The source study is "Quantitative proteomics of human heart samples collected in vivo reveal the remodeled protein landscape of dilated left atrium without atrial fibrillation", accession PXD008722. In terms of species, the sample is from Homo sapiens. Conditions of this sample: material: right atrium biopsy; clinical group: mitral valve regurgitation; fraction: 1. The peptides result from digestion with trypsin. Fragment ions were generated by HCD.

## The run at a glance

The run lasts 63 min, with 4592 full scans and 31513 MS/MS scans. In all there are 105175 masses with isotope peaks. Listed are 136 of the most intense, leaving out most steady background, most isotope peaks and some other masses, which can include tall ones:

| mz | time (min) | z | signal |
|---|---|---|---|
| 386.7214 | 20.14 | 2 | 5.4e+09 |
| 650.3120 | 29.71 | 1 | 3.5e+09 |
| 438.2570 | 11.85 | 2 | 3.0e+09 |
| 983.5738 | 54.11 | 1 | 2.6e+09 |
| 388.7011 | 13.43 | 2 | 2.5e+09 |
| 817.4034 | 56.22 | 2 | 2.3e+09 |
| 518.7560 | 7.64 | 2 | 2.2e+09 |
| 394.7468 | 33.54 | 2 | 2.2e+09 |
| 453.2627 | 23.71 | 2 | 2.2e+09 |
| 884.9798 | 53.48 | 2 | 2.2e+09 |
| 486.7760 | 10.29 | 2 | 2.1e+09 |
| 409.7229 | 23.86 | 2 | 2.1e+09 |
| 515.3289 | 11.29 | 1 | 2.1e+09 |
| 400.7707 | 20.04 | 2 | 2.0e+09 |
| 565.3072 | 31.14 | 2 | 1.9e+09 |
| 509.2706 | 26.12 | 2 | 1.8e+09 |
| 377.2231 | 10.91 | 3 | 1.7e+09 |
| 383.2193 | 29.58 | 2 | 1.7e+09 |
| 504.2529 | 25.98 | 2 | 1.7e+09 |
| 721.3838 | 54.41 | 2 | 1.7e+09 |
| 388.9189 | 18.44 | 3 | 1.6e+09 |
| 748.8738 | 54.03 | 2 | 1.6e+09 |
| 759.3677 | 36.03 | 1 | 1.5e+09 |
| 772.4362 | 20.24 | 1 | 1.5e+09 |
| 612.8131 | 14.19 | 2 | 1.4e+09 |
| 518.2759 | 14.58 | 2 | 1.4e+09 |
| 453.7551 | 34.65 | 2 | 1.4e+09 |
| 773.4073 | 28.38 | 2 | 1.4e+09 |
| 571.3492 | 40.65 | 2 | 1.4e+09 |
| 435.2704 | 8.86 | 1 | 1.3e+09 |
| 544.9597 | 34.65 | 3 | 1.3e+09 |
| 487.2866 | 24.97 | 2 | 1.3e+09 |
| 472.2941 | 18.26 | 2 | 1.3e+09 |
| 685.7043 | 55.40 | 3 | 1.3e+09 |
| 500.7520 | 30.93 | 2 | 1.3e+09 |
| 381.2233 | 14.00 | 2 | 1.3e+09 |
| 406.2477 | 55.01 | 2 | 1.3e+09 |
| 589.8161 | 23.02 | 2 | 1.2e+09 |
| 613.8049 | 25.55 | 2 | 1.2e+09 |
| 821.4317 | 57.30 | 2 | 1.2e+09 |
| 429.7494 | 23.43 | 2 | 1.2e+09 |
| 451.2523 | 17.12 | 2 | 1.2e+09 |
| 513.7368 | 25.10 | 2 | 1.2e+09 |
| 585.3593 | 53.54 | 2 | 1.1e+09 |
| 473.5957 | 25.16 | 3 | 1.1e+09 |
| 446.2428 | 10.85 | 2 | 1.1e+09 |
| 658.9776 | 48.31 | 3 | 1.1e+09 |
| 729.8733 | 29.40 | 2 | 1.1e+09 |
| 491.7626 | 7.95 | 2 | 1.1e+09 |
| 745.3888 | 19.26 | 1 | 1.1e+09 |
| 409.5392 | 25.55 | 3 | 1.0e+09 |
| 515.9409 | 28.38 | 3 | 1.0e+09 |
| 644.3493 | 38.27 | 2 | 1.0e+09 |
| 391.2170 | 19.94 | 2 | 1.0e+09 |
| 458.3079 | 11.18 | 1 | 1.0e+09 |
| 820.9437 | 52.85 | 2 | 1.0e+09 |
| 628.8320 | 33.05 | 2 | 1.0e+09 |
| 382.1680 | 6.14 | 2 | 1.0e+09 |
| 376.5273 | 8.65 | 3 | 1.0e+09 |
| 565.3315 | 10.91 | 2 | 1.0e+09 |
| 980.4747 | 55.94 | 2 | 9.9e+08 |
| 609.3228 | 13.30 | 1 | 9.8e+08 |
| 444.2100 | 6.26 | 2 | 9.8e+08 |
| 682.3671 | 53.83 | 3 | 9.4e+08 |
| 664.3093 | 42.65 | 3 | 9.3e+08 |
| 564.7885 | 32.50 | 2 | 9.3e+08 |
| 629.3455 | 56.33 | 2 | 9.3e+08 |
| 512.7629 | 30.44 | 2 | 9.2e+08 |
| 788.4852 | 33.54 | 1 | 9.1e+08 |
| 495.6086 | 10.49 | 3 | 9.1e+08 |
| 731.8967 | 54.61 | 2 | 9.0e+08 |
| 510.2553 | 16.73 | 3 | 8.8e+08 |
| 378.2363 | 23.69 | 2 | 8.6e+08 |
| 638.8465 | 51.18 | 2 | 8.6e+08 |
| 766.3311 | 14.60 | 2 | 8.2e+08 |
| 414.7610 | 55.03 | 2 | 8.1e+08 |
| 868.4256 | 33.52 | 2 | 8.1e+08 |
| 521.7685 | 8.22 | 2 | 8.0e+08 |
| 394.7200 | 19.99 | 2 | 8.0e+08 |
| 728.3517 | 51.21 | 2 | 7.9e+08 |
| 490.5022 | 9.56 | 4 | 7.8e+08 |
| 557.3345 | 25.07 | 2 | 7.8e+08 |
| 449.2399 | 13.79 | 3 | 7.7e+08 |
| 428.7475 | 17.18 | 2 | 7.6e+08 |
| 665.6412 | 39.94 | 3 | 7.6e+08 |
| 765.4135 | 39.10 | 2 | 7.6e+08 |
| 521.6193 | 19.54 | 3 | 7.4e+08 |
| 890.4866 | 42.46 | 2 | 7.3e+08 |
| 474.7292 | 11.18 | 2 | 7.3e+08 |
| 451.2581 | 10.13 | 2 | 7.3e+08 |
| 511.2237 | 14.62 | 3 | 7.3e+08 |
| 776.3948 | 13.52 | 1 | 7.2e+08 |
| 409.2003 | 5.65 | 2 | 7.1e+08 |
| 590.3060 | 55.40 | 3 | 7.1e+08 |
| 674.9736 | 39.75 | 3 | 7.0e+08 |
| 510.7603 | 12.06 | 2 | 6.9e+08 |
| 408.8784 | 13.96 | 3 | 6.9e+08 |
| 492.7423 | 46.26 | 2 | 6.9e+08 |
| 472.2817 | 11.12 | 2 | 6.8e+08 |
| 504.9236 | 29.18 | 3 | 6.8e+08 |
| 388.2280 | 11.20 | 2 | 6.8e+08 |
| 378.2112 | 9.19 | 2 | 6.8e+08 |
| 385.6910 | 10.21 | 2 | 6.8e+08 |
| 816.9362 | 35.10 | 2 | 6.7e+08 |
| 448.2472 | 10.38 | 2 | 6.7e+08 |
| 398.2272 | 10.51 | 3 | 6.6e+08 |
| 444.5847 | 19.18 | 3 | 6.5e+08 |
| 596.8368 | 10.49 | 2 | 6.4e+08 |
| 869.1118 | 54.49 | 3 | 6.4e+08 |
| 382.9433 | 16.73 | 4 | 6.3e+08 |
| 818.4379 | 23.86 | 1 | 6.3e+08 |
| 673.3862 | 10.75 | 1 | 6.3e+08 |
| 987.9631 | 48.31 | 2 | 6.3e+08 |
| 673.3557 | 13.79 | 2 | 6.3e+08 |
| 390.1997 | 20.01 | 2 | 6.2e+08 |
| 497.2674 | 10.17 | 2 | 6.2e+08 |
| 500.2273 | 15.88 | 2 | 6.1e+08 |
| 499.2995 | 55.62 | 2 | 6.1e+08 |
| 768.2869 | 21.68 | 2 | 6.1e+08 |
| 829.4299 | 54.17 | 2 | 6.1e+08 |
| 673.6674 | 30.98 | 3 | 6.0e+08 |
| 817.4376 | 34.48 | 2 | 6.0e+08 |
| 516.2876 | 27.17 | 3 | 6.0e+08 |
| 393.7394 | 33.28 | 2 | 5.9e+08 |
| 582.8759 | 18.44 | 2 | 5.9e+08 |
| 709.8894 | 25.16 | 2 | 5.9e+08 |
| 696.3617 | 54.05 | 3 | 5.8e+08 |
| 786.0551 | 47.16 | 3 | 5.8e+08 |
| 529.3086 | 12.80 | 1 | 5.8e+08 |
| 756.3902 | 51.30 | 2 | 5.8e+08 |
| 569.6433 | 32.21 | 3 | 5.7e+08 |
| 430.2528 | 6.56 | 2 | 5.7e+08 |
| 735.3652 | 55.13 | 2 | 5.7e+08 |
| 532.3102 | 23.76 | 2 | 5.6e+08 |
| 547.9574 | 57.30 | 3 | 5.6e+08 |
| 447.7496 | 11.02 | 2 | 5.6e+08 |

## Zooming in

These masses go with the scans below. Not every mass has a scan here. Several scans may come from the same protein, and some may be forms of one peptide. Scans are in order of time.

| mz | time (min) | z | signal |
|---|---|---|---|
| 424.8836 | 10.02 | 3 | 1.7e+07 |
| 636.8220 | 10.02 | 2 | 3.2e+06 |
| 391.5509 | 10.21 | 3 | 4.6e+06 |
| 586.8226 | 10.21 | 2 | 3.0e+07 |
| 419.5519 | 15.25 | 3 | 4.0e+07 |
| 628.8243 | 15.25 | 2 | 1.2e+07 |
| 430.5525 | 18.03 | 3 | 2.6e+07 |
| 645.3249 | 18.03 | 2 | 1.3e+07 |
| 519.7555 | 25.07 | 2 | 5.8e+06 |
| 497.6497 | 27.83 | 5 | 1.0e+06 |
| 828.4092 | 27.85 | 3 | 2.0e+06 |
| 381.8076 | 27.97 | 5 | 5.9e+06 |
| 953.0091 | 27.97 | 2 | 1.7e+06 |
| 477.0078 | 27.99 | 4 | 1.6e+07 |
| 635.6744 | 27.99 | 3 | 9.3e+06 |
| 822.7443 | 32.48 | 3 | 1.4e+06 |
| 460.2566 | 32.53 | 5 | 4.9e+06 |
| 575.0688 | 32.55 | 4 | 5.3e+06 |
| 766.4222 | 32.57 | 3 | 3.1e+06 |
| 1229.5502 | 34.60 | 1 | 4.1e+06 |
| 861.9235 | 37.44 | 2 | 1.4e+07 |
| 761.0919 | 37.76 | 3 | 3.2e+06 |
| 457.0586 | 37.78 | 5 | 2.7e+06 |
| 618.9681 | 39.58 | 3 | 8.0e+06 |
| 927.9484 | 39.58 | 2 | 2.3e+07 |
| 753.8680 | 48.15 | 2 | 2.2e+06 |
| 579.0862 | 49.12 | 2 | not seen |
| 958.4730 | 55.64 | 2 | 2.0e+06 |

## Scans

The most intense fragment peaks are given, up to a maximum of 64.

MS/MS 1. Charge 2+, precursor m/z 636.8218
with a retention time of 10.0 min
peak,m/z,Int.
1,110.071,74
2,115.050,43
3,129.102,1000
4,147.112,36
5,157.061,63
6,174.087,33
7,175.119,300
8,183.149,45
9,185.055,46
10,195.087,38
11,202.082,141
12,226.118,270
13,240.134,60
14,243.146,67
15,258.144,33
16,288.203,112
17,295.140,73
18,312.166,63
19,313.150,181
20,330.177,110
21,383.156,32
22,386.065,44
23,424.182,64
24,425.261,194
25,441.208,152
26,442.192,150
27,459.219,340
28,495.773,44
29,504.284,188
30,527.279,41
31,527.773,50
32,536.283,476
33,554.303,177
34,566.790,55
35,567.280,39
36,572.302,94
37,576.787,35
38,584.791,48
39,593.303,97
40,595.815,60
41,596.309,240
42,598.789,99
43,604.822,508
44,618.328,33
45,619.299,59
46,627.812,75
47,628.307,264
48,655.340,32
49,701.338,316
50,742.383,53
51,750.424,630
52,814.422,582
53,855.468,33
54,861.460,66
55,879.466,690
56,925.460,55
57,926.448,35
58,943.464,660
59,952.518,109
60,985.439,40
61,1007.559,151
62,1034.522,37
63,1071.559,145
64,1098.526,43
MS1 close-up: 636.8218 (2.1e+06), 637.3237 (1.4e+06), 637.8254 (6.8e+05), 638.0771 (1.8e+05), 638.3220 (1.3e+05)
Possible sequences:
1. SNKEIM(ox)EHIR (prob. 99%)
Peak labels: 175.119 [y1+], 288.203 [y2+], 425.261 [y3+], 554.303 [y4+], 701.338 [y5+], 814.422 [y6+], 943.464 [y7+], 1071.559 [y8+], 536.283 [y8++], 593.303 [y9++], 202.082 [b2+], 330.177 [b3+], 459.219 [b4+], 572.302 [b5+], 985.439 [b8+], 1098.526 [b9+], 750.424 [y6-CH4SO+], 879.466 [y7-CH4SO+], 925.460 [y7-H2O+], 1007.559 [y8-CH4SO+], 504.284 [y8-CH4SO++], 527.279 [y8-H2O++], 527.773 [y8-NH3++], 584.791 [y9-NH3++], 185.055 [b2-NH3+], 312.166 [b3-H2O+], 313.150 [b3-NH3+], 441.208 [b4-H2O+], 442.192 [b4-NH3+], 655.340 [b6-CH4SO+], 1034.522 [b9-CH4SO+], 174.087 [a2+], 604.822 [precursor-CH4SO++], 627.812 [precursor-H2O++], 628.307 [precursor-NH3++], 240.134 [int(KE-H2O)], 243.146 [int(NK)], 258.144 [int(KE)], 110.071 [Imm-H]

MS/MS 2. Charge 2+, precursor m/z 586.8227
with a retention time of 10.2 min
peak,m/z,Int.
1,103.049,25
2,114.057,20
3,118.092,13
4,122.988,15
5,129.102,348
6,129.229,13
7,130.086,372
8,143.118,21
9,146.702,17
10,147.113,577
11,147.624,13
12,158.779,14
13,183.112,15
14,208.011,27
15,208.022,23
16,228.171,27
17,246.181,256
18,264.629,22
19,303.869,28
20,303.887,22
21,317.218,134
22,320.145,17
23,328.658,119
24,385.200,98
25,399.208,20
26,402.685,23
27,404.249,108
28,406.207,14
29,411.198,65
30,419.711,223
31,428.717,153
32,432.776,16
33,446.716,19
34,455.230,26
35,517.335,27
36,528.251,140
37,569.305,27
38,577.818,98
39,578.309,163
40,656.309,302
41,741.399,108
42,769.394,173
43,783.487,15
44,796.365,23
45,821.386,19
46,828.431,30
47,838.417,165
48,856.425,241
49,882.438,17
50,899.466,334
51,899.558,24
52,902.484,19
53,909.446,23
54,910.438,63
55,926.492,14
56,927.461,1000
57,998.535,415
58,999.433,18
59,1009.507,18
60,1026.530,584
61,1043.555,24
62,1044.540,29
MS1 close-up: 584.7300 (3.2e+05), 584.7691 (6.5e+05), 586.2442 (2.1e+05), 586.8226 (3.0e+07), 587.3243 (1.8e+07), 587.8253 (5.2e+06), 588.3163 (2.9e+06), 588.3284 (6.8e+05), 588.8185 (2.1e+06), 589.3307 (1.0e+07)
Possible sequences:
1. RNQEQLSAVK (prob. 99%)
Peak labels: 147.113 [y1+], 246.181 [y2+], 317.218 [y3+], 404.249 [y4+], 517.335 [y5+], 902.484 [y8+], 399.208 [b3+], 528.251 [b4+], 656.309 [b5+], 328.658 [b5++], 769.394 [b6+], 385.200 [b6++], 856.425 [b7+], 428.717 [b7++], 927.461 [b8+], 1026.530 [b9+], 129.102 [y1-H2O+], 130.086 [y1-NH3+], 228.171 [y2-H2O+], 320.145 [b5-NH3++], 838.417 [b7-H2O+], 419.711 [b7-H2O++], 909.446 [b8-H2O+], 910.438 [b8-NH3+], 455.230 [b8-H2O++], 1009.507 [b9-NH3+], 741.399 [a6+], 828.431 [a7+], 899.466 [a8+], 998.535 [a9+], 577.818 [precursor-H2O++], 578.309 [precursor-NH3++]

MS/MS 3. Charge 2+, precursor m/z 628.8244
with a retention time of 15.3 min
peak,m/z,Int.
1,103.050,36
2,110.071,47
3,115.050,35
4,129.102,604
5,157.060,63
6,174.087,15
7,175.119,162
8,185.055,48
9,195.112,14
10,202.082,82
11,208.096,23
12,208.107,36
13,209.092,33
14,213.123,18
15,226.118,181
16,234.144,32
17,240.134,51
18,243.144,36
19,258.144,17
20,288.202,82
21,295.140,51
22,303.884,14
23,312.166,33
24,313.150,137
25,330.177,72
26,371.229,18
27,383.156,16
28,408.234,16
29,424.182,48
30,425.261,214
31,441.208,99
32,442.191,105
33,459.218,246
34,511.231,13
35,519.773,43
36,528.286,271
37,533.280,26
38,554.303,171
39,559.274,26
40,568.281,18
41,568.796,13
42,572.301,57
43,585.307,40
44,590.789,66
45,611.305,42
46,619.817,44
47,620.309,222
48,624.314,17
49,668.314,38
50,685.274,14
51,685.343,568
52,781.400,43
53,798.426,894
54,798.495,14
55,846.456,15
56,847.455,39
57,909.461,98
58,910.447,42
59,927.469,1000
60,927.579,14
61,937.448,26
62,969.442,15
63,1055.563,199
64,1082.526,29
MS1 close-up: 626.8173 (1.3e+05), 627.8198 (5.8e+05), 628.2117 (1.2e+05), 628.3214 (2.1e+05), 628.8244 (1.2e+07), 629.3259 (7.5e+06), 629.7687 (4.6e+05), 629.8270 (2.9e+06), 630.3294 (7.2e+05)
Compared with scan 1, this peptide measures about 15.99 Da lighter. Shared peaks include that scan's b2+, b3+, b4+, b5+, y1+, y2+, y3+ and y4+. Moved by the same mass: scan 1's b8+ to 969.442, b9+ to 1082.526, y5+ to 685.343, y6+ to 798.426, y7+ to 927.469.
Possible sequences:
1. SNKEIMEHIR (prob. 99%)
Peak labels: 175.119 [y1+], 288.202 [y2+], 425.261 [y3+], 554.303 [y4+], 685.343 [y5+], 798.426 [y6+], 927.469 [y7+], 1055.563 [y8+], 528.286 [y8++], 585.307 [y9++], 202.082 [b2+], 330.177 [b3+], 459.218 [b4+], 572.301 [b5+], 969.442 [b8+], 1082.526 [b9+], 408.234 [y3-NH3+], 668.314 [y5-NH3+], 781.400 [y6-NH3+], 909.461 [y7-H2O+], 910.447 [y7-NH3+], 519.773 [y8-NH3++], 185.055 [b2-NH3+], 312.166 [b3-H2O+], 313.150 [b3-NH3+], 441.208 [b4-H2O+], 442.191 [b4-NH3+], 174.087 [a2+], 619.817 [precursor-H2O++], 620.309 [precursor-NH3++], 240.134 [int(KE-H2O)], 243.144 [int(NK)], 258.144 [int(KE)], 371.229 [int(KEI)], 511.231 [int(IMEH)], 110.071 [Imm-H]

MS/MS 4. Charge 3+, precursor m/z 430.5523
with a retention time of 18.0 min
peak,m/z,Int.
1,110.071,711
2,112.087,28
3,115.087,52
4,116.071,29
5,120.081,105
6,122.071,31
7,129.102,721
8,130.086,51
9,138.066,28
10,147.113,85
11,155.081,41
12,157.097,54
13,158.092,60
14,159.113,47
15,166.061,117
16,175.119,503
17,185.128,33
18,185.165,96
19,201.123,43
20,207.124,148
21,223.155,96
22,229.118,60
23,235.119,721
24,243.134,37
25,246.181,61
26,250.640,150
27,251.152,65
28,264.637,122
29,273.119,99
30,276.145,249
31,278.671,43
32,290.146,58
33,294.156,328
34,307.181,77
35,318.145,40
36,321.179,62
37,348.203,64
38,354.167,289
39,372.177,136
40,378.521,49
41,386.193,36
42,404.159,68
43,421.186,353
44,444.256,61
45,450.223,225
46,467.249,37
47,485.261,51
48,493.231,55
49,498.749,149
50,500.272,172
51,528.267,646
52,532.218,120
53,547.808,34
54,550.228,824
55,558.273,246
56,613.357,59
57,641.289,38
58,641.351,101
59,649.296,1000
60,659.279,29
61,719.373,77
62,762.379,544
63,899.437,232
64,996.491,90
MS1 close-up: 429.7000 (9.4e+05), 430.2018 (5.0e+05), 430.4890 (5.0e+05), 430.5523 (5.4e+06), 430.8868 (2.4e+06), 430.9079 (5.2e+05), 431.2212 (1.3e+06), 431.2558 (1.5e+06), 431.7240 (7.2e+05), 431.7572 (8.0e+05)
Possible sequences:
1. GVHPHIVEMDR (prob. 99%)
Peak labels: 175.119 [y1+], 290.146 [y2+], 421.186 [y3+], 550.228 [y4+], 649.296 [y5+], 762.379 [y6+], 899.437 [y7+], 450.223 [y7++], 996.491 [y8+], 498.749 [y8++], 378.521 [y9+++], 157.097 [b2+], 294.156 [b3+], 528.267 [b5+], 264.637 [b5++], 641.351 [b6+], 321.179 [b6++], 558.273 [b10++], 158.092 [y1-NH3+], 273.119 [y2-NH3+], 404.159 [y3-NH3+], 532.218 [y4-H2O+], 276.145 [b3-H2O+], 129.102 [a2+], 500.272 [a5+], 613.357 [a6+], 201.123 [int(VE-CO)], 207.124 [int(HP-CO)], 223.155 [int(HI-CO)], 229.118 [int(VE)], 235.119 [int(HP)], 251.152 [int(HI)], 348.203 [int(PHI)], 372.177 [int(HPH)], 485.261 [int(HPHI)], 110.071 [Imm-H], 112.087 [Imm-R-NH3]

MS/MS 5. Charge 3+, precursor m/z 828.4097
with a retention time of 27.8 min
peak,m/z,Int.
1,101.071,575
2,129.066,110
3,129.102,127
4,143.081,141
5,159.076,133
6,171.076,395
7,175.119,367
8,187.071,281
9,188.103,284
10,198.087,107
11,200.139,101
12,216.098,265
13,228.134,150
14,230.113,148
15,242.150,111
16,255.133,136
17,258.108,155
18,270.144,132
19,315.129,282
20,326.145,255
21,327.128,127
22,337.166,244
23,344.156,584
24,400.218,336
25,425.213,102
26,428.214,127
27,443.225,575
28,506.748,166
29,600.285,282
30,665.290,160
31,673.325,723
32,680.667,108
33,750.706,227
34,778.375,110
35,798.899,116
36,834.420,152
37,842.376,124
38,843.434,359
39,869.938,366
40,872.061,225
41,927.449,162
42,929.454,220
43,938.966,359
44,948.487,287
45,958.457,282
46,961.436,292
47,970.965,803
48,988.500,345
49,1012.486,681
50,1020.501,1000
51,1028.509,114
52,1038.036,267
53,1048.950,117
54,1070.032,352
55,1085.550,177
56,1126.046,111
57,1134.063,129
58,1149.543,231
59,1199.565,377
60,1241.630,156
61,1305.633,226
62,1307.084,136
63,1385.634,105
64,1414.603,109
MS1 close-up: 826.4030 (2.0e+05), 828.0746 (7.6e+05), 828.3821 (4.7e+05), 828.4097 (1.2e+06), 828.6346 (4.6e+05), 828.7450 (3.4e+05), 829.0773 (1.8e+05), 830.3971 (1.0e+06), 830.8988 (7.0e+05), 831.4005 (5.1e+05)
Possible sequences:
1. NTQVVSDAAYKGVHPHIVEM(ox)DR selected as M+1 (prob. 99%)
Peak labels: 175.119 [y1+], 665.290 [y5+], 778.375 [y6+], 1012.486 [y8+], 506.748 [y8++], 1149.543 [y9+], 1305.633 [y11+], 798.899 [y13++], 834.420 [y14++], 869.938 [y15++], 927.449 [y16++], 970.965 [y17++], 1020.501 [y18++], 1070.032 [y19++], 1134.063 [y20++], 216.098 [b2+], 344.156 [b3+], 443.225 [b4+], 948.487 [y8-CH4SO+], 1085.550 [y9-CH4SO+], 1241.630 [y11-CH4SO+], 938.966 [y17-CH4SO++], 988.500 [y18-CH4SO++], 1038.036 [y19-CH4SO++], 198.087 [b2-H2O+], 326.145 [b3-H2O+], 327.128 [b3-NH3+], 425.213 [b4-H2O+], 188.103 [a2+], 143.081 [int(AA)], 159.076 [int(DA-CO)], 187.071 [int(DA)], 200.139 [int(QV-CO)], 228.134 [int(QV)], 230.113 [int(TQ)], 258.108 [int(DAA)], 101.071 [Imm-Q]

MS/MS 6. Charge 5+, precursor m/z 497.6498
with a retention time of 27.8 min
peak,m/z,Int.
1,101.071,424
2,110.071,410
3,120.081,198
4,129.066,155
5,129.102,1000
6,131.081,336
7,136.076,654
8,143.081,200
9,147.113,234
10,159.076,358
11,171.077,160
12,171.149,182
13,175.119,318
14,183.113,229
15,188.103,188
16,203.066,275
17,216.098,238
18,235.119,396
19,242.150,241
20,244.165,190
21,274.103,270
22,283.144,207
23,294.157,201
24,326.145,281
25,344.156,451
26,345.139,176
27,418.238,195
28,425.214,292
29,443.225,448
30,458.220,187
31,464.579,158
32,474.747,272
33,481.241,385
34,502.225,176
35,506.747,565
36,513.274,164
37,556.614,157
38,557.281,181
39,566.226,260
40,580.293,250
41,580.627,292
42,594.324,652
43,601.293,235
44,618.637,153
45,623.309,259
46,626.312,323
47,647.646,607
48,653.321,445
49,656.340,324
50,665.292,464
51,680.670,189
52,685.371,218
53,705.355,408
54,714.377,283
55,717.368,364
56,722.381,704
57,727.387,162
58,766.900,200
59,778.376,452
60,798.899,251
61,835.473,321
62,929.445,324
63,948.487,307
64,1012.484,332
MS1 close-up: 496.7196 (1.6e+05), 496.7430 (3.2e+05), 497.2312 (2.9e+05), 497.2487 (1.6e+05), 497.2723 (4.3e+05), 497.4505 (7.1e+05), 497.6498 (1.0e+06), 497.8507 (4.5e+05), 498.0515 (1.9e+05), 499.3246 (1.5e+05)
Possible sequences:
1. NTQVVSDAAYKGVHPHIVEM(ox)DR selected as M+2 (prob. 99%)
Peak labels: 175.119 [y1+], 566.226 [y4+], 665.292 [y5+], 778.376 [y6+], 458.220 [y7++], 1012.484 [y8+], 506.747 [y8++], 653.321 [y11++], 717.368 [y12++], 798.899 [y13++], 556.614 [y14+++], 580.293 [y15+++], 618.637 [y16+++], 647.646 [y17+++], 680.670 [y18+++], 216.098 [b2+], 344.156 [b3+], 443.225 [b4+], 502.225 [y4-CH4SO+], 601.293 [y5-CH4SO+], 714.377 [y6-CH4SO+], 948.487 [y8-CH4SO+], 474.747 [y8-CH4SO++], 685.371 [y12-CH4SO++], 766.900 [y13-CH4SO++], 326.145 [b3-H2O+], 425.214 [b4-H2O+], 188.103 [a2+], 274.103 [int(SDA)], 294.157 [int(GVH)], 345.139 [int(SDAA)], 101.071 [Imm-Q], 110.071 [Imm-H], 136.076 [Imm-Y], 580.627 [y15+++ M+1]

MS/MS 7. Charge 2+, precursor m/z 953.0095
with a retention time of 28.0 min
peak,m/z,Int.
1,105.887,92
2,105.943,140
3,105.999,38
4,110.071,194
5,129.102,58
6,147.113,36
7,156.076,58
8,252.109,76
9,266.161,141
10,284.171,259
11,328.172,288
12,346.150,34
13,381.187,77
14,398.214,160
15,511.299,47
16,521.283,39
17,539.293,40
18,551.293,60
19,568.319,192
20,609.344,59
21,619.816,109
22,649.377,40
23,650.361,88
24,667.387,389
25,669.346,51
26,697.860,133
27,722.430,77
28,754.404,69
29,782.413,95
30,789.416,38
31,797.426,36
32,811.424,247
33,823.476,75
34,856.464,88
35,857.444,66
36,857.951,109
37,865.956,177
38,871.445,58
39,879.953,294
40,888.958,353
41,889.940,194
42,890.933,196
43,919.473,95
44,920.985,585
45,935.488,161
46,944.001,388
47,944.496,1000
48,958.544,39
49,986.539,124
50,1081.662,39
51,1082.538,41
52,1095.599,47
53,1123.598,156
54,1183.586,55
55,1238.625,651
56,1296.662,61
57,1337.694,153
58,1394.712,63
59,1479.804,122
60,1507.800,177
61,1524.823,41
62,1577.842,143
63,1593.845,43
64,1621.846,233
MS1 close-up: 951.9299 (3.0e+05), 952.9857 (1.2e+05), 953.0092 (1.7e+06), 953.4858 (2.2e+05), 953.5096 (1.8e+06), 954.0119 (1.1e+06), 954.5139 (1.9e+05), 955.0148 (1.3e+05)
Possible sequences:
1. GNRPAILTYHDVGLNHK (prob. 99%)
Peak labels: 147.113 [y1+], 284.171 [y2+], 398.214 [y3+], 511.299 [y4+], 568.319 [y5+], 667.387 [y6+], 782.413 [y7+], 919.473 [y8+], 1082.538 [y9+], 1183.586 [y10+], 1296.662 [y11+], 1577.842 [y14+], 789.416 [y14++], 328.172 [b3+], 609.344 [b6+], 722.430 [b7+], 823.476 [b8+], 986.539 [b9+], 1123.598 [b10+], 1238.625 [b11+], 619.816 [b11++], 1337.694 [b12+], 669.346 [b12++], 1394.712 [b13+], 697.860 [b13++], 1507.800 [b14+], 754.404 [b14++], 1621.846 [b15+], 811.424 [b15++], 879.953 [b16++], 129.102 [y1-H2O+], 266.161 [y2-H2O+], 381.187 [y3-NH3+], 551.293 [y5-NH3+], 650.361 [y6-NH3+], 871.445 [b16-NH3++], 958.544 [a9+], 1095.599 [a10+], 1479.804 [a14+], 1593.845 [a15+], 944.001 [precursor-H2O++], 944.496 [precursor-NH3++], 252.109 [int(NH)], 110.071 [Imm-H]

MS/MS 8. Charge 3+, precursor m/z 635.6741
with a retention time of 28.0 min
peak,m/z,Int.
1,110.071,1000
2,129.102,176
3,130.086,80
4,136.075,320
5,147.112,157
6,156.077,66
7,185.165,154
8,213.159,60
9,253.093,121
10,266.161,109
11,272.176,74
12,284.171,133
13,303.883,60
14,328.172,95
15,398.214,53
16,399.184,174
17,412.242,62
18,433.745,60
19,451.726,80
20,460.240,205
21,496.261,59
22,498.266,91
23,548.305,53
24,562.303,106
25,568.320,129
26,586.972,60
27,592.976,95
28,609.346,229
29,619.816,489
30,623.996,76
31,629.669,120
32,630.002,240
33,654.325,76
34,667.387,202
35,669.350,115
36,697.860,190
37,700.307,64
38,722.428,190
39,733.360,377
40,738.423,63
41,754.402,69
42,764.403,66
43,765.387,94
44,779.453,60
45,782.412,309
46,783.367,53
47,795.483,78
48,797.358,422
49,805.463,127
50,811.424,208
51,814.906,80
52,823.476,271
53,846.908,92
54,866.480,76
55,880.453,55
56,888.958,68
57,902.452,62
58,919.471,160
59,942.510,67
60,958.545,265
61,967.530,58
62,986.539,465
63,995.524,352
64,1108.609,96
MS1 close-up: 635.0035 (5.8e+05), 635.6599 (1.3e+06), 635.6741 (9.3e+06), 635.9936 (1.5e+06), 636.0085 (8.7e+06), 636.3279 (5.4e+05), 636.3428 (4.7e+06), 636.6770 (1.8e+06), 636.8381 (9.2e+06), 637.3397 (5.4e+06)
The same neutral mass as scan 7, in a different charge state and at about the same time. Shared peaks include scan 7's b15++, y1+, y2+, y3+, y5+, y6+, y7+ and y8+.
Possible sequences:
1. GNRPAILTYHDVGLNHK (prob. 99%)
Peak labels: 147.112 [y1+], 284.171 [y2+], 398.214 [y3+], 568.320 [y5+], 667.387 [y6+], 782.412 [y7+], 919.471 [y8+], 460.240 [y8++], 328.172 [b3+], 496.261 [b5+], 609.346 [b6+], 722.428 [b7+], 823.476 [b8+], 412.242 [b8++], 986.539 [b9+], 562.303 [b10++], 619.816 [b11++], 669.350 [b12++], 697.860 [b13++], 754.402 [b14++], 811.424 [b15++], 129.102 [y1-H2O+], 130.086 [y1-NH3+], 266.161 [y2-H2O+], 764.403 [y7-H2O+], 765.387 [y7-NH3+], 902.452 [y8-NH3+], 451.726 [y8-NH3++], 156.077 [b3-NH3++], 805.463 [b8-H2O+], 795.483 [a8+], 958.545 [a9+], 629.669 [precursor-H2O+++], 630.002 [precursor-NH3+++], 253.093 [int(HD)], 110.071 [Imm-H], 136.075 [Imm-Y]
Likely interfering peptide: VLSRPNAQELPSM(ox)YQR, 3+, precursor 635.66. Ions: 213.159 [b2+], 700.307 [y5+], 738.423 [b7+], 797.358 [y6+], 866.480 [b8+], 995.524 [b9+], 1108.609 [b10+]

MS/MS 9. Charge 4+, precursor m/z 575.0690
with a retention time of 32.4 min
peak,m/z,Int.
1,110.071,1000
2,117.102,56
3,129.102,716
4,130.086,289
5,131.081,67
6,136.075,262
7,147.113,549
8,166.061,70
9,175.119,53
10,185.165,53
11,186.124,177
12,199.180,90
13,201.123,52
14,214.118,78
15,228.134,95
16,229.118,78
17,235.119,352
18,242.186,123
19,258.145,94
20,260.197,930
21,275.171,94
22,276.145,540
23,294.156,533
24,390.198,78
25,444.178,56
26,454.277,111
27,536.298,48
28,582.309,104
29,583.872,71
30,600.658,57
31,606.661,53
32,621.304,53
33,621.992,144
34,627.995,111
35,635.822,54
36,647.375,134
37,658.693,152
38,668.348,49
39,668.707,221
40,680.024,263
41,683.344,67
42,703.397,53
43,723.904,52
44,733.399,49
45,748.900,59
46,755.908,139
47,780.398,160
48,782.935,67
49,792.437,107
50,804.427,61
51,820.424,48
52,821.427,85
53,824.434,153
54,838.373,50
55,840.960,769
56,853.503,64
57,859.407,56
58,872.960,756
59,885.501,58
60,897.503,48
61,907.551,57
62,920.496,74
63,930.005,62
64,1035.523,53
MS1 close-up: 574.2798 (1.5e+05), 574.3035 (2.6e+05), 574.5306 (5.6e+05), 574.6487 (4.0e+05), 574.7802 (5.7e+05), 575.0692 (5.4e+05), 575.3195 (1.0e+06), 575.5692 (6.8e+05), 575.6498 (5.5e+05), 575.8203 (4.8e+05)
Possible sequences:
1. GVHPHIVEM(ox)DRRPGIIVDLK (prob. 90%)
Peak labels: 147.113 [y1+], 260.197 [y2+], 583.872 [y10++], 885.501 [y15++], 668.707 [y17+++], 294.156 [b3+], 680.024 [b18+++], 130.086 [y1-NH3+], 242.186 [y2-H2O+], 853.503 [y15-CH4SO++], 276.145 [b3-H2O+], 129.102 [a2+], 201.123 [int(VE-CO)], 229.118 [int(VE)], 235.119 [int(HP)], 110.071 [Imm-H]

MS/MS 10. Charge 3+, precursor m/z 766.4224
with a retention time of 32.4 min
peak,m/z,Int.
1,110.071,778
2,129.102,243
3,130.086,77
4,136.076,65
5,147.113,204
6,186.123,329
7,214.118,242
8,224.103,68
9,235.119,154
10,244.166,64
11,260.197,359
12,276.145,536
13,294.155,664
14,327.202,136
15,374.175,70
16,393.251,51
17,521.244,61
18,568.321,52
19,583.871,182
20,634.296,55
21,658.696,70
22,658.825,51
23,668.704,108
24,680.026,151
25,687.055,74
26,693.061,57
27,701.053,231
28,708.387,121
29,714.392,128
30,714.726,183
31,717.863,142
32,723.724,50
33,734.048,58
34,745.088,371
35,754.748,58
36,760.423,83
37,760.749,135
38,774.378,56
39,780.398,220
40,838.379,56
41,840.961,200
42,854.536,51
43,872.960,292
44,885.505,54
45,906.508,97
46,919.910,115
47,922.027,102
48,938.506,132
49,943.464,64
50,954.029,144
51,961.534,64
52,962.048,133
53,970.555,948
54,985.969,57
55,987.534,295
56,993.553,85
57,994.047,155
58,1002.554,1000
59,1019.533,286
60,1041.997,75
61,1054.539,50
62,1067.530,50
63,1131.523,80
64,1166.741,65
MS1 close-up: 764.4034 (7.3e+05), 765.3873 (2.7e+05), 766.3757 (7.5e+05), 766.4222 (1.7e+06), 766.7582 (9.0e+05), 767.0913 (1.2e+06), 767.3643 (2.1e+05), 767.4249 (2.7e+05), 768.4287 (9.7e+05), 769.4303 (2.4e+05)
The same neutral mass as scan 9, in a different charge state and at about the same time. The peaks in common include that scan's b3+, y1+, y2+, y10++, y15++ and y17+++.
Possible sequences:
1. GVHPHIVEM(ox)DRRPGIIVDLK (prob. 90%)
Peak labels: 147.113 [y1+], 260.197 [y2+], 854.536 [y8+], 1166.741 [y10+], 583.871 [y10++], 885.505 [y15++], 954.029 [y16++], 1002.554 [y17++], 668.704 [y17+++], 714.392 [y18+++], 294.155 [b3+], 1131.523 [b10+], 1019.533 [b18++], 130.086 [y1-NH3+], 922.027 [y16-CH4SO++], 970.555 [y17-CH4SO++], 993.553 [y17-H2O++], 994.047 [y17-NH3++], 276.145 [b3-H2O+], 1067.530 [b10-CH4SO+], 129.102 [a2+], 745.088 [precursor-CH4SO+++], 760.423 [precursor-H2O+++], 760.749 [precursor-NH3+++], 235.119 [int(HP)], 110.071 [Imm-H], 714.726 [y18+++ M+1]

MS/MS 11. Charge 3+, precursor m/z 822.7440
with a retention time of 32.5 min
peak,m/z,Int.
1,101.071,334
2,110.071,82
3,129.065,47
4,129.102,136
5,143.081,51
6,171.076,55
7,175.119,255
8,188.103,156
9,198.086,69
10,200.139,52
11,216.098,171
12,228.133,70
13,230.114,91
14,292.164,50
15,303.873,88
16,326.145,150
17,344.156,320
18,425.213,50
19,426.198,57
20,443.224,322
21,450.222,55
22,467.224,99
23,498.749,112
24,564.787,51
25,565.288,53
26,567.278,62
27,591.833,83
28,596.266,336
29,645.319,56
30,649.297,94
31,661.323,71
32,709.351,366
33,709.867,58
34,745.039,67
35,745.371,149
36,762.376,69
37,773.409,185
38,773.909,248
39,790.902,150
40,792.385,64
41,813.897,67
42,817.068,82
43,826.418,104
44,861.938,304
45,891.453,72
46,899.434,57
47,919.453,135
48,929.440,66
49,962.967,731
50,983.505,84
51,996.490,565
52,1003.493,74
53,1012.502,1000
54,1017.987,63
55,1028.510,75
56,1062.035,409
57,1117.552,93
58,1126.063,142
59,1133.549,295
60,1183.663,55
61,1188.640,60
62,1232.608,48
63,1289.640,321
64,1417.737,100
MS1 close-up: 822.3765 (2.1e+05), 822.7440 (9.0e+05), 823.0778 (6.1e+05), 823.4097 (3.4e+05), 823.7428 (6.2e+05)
Compared with scan 4, this peptide measures about 1176.58 Da heavier. Shared peaks include that scan's y1+, y5+, y6+, y7+, y7++, y8+ and y8++.
Possible sequences:
1. NTQVVSDAAYKGVHPHIVEMDR (prob. 99%)
Peak labels: 175.119 [y1+], 649.297 [y5+], 762.376 [y6+], 899.434 [y7+], 450.222 [y7++], 996.490 [y8+], 498.749 [y8++], 1133.549 [y9+], 567.278 [y9++], 1232.608 [y10+], 1289.640 [y11+], 645.319 [y11++], 1417.737 [y12+], 790.902 [y13++], 826.418 [y14++], 861.938 [y15++], 919.453 [y16++], 962.967 [y17++], 1012.502 [y18++], 1062.035 [y19++], 1126.063 [y20++], 216.098 [b2+], 344.156 [b3+], 443.224 [b4+], 1003.493 [y18-H2O++], 1117.552 [y20-NH3++], 198.086 [b2-H2O+], 326.145 [b3-H2O+], 425.213 [b4-H2O+], 426.198 [b4-NH3+], 188.103 [a2+], 817.068 [precursor-NH3+++], 143.081 [int(AA)], 200.139 [int(QV-CO)], 228.133 [int(QV)], 230.114 [int(TQ)], 292.164 [int(YK)], 101.071 [Imm-Q], 110.071 [Imm-H]

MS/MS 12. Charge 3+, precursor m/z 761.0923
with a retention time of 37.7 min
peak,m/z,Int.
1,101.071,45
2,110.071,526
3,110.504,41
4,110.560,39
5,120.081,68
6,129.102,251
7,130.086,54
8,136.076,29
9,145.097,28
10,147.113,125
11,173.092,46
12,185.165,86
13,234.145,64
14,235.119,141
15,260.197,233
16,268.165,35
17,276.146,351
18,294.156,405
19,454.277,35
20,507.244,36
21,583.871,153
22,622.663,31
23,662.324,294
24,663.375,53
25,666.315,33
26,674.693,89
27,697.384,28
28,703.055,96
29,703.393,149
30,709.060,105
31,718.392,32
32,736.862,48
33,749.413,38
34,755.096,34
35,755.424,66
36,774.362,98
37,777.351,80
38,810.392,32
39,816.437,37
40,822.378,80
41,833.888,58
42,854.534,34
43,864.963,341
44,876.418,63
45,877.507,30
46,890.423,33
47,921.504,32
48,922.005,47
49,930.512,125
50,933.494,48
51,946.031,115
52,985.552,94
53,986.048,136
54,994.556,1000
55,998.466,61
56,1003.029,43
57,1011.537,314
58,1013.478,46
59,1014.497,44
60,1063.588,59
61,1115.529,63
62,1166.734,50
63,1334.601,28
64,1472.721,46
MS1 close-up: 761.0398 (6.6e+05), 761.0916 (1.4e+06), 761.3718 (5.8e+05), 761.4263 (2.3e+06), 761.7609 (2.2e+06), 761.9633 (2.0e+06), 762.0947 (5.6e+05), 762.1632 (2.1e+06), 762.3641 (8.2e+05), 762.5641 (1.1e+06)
Against scan 10, the neutral mass is about 15.99 Da lighter. The peaks in common include that scan's b3+, y1+, y2+, y8+, y10+ and y10++. Shifted by that mass, divided by the ion's charge: that scan's b10+ to 1115.529, b18++ to 1011.537, y15++ to 877.507, y16++ to 946.031, y17++ to 994.556.
Possible sequences:
1. GVHPHIVEMDRRPGIIVDLK (prob. 90%)
Peak labels: 147.113 [y1+], 260.197 [y2+], 854.534 [y8+], 1166.734 [y10+], 583.871 [y10++], 877.507 [y15++], 946.031 [y16++], 994.556 [y17++], 663.375 [y17+++], 709.060 [y18+++], 294.156 [b3+], 1115.529 [b10+], 1011.537 [b18++], 130.086 [y1-NH3+], 985.552 [y17-H2O++], 986.048 [y17-NH3++], 276.146 [b3-H2O+], 1003.029 [b18-NH3++], 129.102 [a2+], 235.119 [int(HP)], 268.165 [int(PGI)], 110.071 [Imm-H]

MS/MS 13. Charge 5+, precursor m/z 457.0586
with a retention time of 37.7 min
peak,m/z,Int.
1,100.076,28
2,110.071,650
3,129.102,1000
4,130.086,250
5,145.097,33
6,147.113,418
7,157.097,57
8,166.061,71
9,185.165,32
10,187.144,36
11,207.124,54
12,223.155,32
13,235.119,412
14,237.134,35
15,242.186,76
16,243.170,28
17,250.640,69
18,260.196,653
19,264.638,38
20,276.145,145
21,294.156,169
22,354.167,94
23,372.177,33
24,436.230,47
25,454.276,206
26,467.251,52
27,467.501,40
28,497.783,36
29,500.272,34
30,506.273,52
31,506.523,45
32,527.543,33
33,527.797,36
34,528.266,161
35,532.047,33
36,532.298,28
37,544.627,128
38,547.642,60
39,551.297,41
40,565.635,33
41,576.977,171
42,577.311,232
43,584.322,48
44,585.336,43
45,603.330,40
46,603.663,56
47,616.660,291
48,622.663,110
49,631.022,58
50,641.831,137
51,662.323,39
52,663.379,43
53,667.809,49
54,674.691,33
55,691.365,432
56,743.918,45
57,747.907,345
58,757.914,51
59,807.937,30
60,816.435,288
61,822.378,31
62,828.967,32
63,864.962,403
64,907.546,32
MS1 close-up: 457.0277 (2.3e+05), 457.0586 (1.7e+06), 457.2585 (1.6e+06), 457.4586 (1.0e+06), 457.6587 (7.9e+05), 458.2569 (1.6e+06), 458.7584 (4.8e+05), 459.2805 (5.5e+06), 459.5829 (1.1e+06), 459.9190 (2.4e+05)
Same neutral mass as scan 12, in a different charge state and at about the same time. Recurring here: that scan's b3+, y1+, y2+ and y17+++.
Possible sequences:
1. GVHPHIVEMDRRPGIIVDLK (prob. 90%)
Peak labels: 147.113 [y1+], 260.196 [y2+], 547.642 [y14+++], 585.336 [y15+++], 631.022 [y16+++], 663.379 [y17+++], 157.097 [b2+], 294.156 [b3+], 528.266 [b5+], 264.638 [b5++], 565.635 [b15+++], 603.330 [b16+++], 674.691 [b18+++], 130.086 [y1-NH3+], 242.186 [y2-H2O+], 243.170 [y2-NH3+], 276.145 [b3-H2O+], 129.102 [a2+], 500.272 [a5+], 207.124 [int(HP-CO)], 235.119 [int(HP)], 237.134 [int(VH)], 372.177 [int(HPH)], 110.071 [Imm-H], 603.663 [b16+++ M+1]

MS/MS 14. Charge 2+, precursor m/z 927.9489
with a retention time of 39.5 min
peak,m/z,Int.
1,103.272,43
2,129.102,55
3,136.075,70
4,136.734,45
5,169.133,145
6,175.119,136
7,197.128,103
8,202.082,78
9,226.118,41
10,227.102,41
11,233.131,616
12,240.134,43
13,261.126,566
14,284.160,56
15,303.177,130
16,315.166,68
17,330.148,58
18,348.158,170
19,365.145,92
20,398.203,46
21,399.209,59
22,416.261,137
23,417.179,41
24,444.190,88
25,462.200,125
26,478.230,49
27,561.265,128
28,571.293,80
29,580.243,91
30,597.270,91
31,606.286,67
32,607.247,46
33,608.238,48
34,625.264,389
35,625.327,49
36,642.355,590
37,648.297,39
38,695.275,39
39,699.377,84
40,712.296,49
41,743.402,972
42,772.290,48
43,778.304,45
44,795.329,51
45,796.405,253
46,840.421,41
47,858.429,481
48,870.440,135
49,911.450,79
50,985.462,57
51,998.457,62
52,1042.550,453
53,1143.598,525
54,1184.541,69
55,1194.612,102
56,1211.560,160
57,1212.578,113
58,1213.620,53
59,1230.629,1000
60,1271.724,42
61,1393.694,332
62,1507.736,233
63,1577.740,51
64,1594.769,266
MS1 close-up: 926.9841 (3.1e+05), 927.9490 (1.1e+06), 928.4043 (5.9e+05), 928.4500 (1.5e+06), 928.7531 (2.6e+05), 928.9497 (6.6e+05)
Possible sequences:
1. M(ox)LSNYSTIADTPEIQR (prob. 99%)
Peak labels: 175.119 [y1+], 303.177 [y2+], 416.261 [y3+], 642.355 [y5+], 743.402 [y6+], 858.429 [y7+], 1042.550 [y9+], 1143.598 [y10+], 1230.629 [y11+], 1393.694 [y12+], 1507.736 [y13+], 1594.769 [y14+], 261.126 [b2+], 348.158 [b3+], 462.200 [b4+], 625.264 [b5+], 712.296 [b6+], 625.327 [y5-NH3+], 840.421 [y7-H2O+], 911.450 [y8-H2O+], 1577.740 [y14-NH3+], 197.128 [b2-CH4SO+], 284.160 [b3-CH4SO+], 330.148 [b3-H2O+], 398.203 [b4-CH4SO+], 444.190 [b4-H2O+], 561.265 [b5-CH4SO+], 607.247 [b5-H2O+], 608.238 [b5-NH3+], 648.297 [b6-CH4SO+], 695.275 [b6-NH3+], 795.329 [b7-H2O+], 233.131 [a2+], 597.270 [a5+], 202.082 [int(SN)], 227.102 [int(PE)], 315.166 [int(LSN)], 365.145 [int(SNY)], 478.230 [int(LSNY)], 136.075 [Imm-Y]

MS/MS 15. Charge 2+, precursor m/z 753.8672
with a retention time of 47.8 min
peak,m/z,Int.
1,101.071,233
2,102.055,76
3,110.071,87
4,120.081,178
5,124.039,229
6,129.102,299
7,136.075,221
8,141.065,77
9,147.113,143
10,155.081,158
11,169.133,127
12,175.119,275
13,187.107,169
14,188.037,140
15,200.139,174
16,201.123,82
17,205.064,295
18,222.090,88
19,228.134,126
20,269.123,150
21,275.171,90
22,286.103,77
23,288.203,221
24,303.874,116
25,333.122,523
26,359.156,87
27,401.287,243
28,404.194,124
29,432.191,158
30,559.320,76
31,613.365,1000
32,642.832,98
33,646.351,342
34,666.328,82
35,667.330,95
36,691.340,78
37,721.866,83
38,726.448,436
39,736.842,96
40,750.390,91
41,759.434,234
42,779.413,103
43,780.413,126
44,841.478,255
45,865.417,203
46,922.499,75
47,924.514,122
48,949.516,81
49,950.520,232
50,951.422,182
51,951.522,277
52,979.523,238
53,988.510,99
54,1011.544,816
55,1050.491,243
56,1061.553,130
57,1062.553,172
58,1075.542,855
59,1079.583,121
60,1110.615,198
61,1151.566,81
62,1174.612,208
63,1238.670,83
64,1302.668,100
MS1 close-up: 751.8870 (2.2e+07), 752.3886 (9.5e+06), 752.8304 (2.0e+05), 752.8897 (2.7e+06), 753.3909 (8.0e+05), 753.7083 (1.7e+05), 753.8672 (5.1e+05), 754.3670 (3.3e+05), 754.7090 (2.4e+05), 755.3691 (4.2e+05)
Possible sequences:
1. GM(ox)QVSM(ox)DIPDILR (prob. 99%)
Peak labels: 175.119 [y1+], 288.203 [y2+], 401.287 [y3+], 613.365 [y5+], 726.448 [y6+], 841.478 [y7+], 988.510 [y8+], 1075.542 [y9+], 1174.612 [y10+], 1302.668 [y11+], 205.064 [b2+], 333.122 [b3+], 432.191 [b4+], 924.514 [y8-CH4SO+], 1011.544 [y9-CH4SO+], 1110.615 [y10-CH4SO+], 1238.670 [y11-CH4SO+], 642.832 [y11-H2O++], 141.065 [b2-CH4SO+], 269.123 [b3-CH4SO+], 404.194 [a4+], 721.866 [precursor-CH4SO++], 101.071 [Imm-Q]

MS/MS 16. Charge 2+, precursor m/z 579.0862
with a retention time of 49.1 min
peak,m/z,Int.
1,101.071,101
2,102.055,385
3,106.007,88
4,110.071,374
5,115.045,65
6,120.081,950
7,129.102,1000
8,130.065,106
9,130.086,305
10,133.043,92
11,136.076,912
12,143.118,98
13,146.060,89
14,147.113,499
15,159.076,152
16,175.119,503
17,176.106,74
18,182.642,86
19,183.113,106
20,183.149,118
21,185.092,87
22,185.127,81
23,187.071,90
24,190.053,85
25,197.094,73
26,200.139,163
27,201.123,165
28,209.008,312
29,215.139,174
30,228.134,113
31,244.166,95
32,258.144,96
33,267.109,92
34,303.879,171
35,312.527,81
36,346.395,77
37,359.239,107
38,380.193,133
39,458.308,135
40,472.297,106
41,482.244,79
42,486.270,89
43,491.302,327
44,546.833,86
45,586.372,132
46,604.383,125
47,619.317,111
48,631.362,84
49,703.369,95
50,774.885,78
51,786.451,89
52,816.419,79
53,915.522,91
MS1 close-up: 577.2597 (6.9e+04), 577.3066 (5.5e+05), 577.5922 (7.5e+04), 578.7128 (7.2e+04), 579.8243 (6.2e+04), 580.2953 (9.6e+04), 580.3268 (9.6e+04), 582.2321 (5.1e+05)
Possible sequences: no reliable match

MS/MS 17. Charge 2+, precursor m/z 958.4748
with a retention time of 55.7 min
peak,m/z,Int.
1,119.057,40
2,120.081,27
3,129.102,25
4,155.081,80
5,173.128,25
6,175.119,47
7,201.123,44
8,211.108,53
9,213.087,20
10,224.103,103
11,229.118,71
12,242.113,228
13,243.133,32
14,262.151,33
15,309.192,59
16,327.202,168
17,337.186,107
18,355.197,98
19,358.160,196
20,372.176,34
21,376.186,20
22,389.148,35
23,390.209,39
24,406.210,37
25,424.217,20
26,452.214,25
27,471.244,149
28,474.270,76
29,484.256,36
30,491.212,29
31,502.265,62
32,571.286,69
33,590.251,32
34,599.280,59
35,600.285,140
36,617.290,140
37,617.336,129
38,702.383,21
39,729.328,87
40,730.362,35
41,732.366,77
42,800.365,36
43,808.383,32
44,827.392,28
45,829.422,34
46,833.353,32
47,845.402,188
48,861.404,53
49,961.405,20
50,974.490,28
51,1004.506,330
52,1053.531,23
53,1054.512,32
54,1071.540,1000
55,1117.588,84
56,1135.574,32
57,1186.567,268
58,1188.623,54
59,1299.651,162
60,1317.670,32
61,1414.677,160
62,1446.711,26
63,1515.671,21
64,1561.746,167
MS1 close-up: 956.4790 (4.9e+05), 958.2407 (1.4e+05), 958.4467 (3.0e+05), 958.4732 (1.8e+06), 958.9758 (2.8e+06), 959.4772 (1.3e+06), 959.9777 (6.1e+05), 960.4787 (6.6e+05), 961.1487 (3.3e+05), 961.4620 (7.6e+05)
Possible sequences:
1. PGSIFDLDPLEDNIQSR (prob. 99%)
Peak labels: 175.119 [y1+], 262.151 [y2+], 390.209 [y3+], 617.336 [y5+], 732.366 [y6+], 861.404 [y7+], 974.490 [y8+], 1071.540 [y9+], 1186.567 [y10+], 1299.651 [y11+], 1414.677 [y12+], 1561.746 [y13+], 155.081 [b2+], 242.113 [b3+], 355.197 [b4+], 502.265 [b5+], 617.290 [b6+], 845.402 [b8+], 1053.531 [y9-H2O+], 1054.512 [y9-NH3+], 224.103 [b3-H2O+], 337.186 [b4-H2O+], 484.256 [b5-H2O+], 599.280 [b6-H2O+], 827.392 [b8-H2O+], 327.202 [a4+], 474.270 [a5+], 173.128 [int(SI-CO)], 201.123 [int(SI)], 213.087 [int(DP)], 229.118 [int(DL)], 243.133 [int(LE)], 358.160 [int(LED)], 376.186 [int(IFD)], 491.212 [int(FDLD)], 120.081 [Imm-F]

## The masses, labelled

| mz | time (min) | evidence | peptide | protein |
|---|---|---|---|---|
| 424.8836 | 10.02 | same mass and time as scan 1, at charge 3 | SNKEIM(ox)EHIR | MRPS25 |
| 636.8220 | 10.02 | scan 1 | SNKEIM(ox)EHIR | MRPS25 |
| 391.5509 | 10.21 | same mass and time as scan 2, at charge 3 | RNQEQLSAVK | NEBL |
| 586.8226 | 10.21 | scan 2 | RNQEQLSAVK | NEBL |
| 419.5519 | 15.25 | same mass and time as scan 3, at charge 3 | SNKEIMEHIR | MRPS25 |
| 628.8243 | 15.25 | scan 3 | SNKEIMEHIR | MRPS25 |
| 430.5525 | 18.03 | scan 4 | GVHPHIVEMDR | NEBL |
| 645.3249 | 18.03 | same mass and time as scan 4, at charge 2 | GVHPHIVEMDR | NEBL |
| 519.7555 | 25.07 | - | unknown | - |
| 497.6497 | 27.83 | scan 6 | NTQVVSDAAYKGVHPHIVEM(ox)DR selected as M+2 | NEBL |
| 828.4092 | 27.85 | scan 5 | NTQVVSDAAYKGVHPHIVEM(ox)DR selected as M+1 | NEBL |
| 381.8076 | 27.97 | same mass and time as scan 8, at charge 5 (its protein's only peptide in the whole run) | GNRPAILTYHDVGLNHK | NDRG4 (rests on one peptide) |
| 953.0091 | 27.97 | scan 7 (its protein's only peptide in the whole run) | GNRPAILTYHDVGLNHK | NDRG4 (rests on one peptide) |
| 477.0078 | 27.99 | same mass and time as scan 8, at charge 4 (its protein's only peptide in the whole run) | GNRPAILTYHDVGLNHK | NDRG4 (rests on one peptide) |
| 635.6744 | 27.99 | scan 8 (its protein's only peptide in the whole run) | GNRPAILTYHDVGLNHK | NDRG4 (rests on one peptide) |
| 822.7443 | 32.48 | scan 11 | NTQVVSDAAYKGVHPHIVEMDR | NEBL |
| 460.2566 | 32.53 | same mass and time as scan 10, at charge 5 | GVHPHIVEM(ox)DRRPGIIVDLK | NEBL |
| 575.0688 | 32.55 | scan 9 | GVHPHIVEM(ox)DRRPGIIVDLK | NEBL |
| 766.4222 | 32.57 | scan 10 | GVHPHIVEM(ox)DRRPGIIVDLK | NEBL |
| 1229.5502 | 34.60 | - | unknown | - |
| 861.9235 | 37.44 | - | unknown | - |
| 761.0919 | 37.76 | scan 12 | GVHPHIVEMDRRPGIIVDLK | NEBL |
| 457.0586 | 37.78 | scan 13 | GVHPHIVEMDRRPGIIVDLK | NEBL |
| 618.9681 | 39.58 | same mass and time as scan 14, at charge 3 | M(ox)LSNYSTIADTPEIQR | NEBL |
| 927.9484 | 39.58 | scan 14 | M(ox)LSNYSTIADTPEIQR | NEBL |
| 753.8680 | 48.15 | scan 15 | GM(ox)QVSM(ox)DIPDILR | NEBL |
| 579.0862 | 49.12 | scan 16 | unknown | - |
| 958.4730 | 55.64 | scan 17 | PGSIFDLDPLEDNIQSR | NEBL |

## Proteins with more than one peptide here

- Scans 2, 4, 5, 6, 9, 10, 11, 12, 13, 14, 15 and 17: 7 peptides of Nebulette (NEBL, O76041). These scans cover residues 535-547, 567-582, 678-687, 812-842 and 848-864 of its 1014 residues.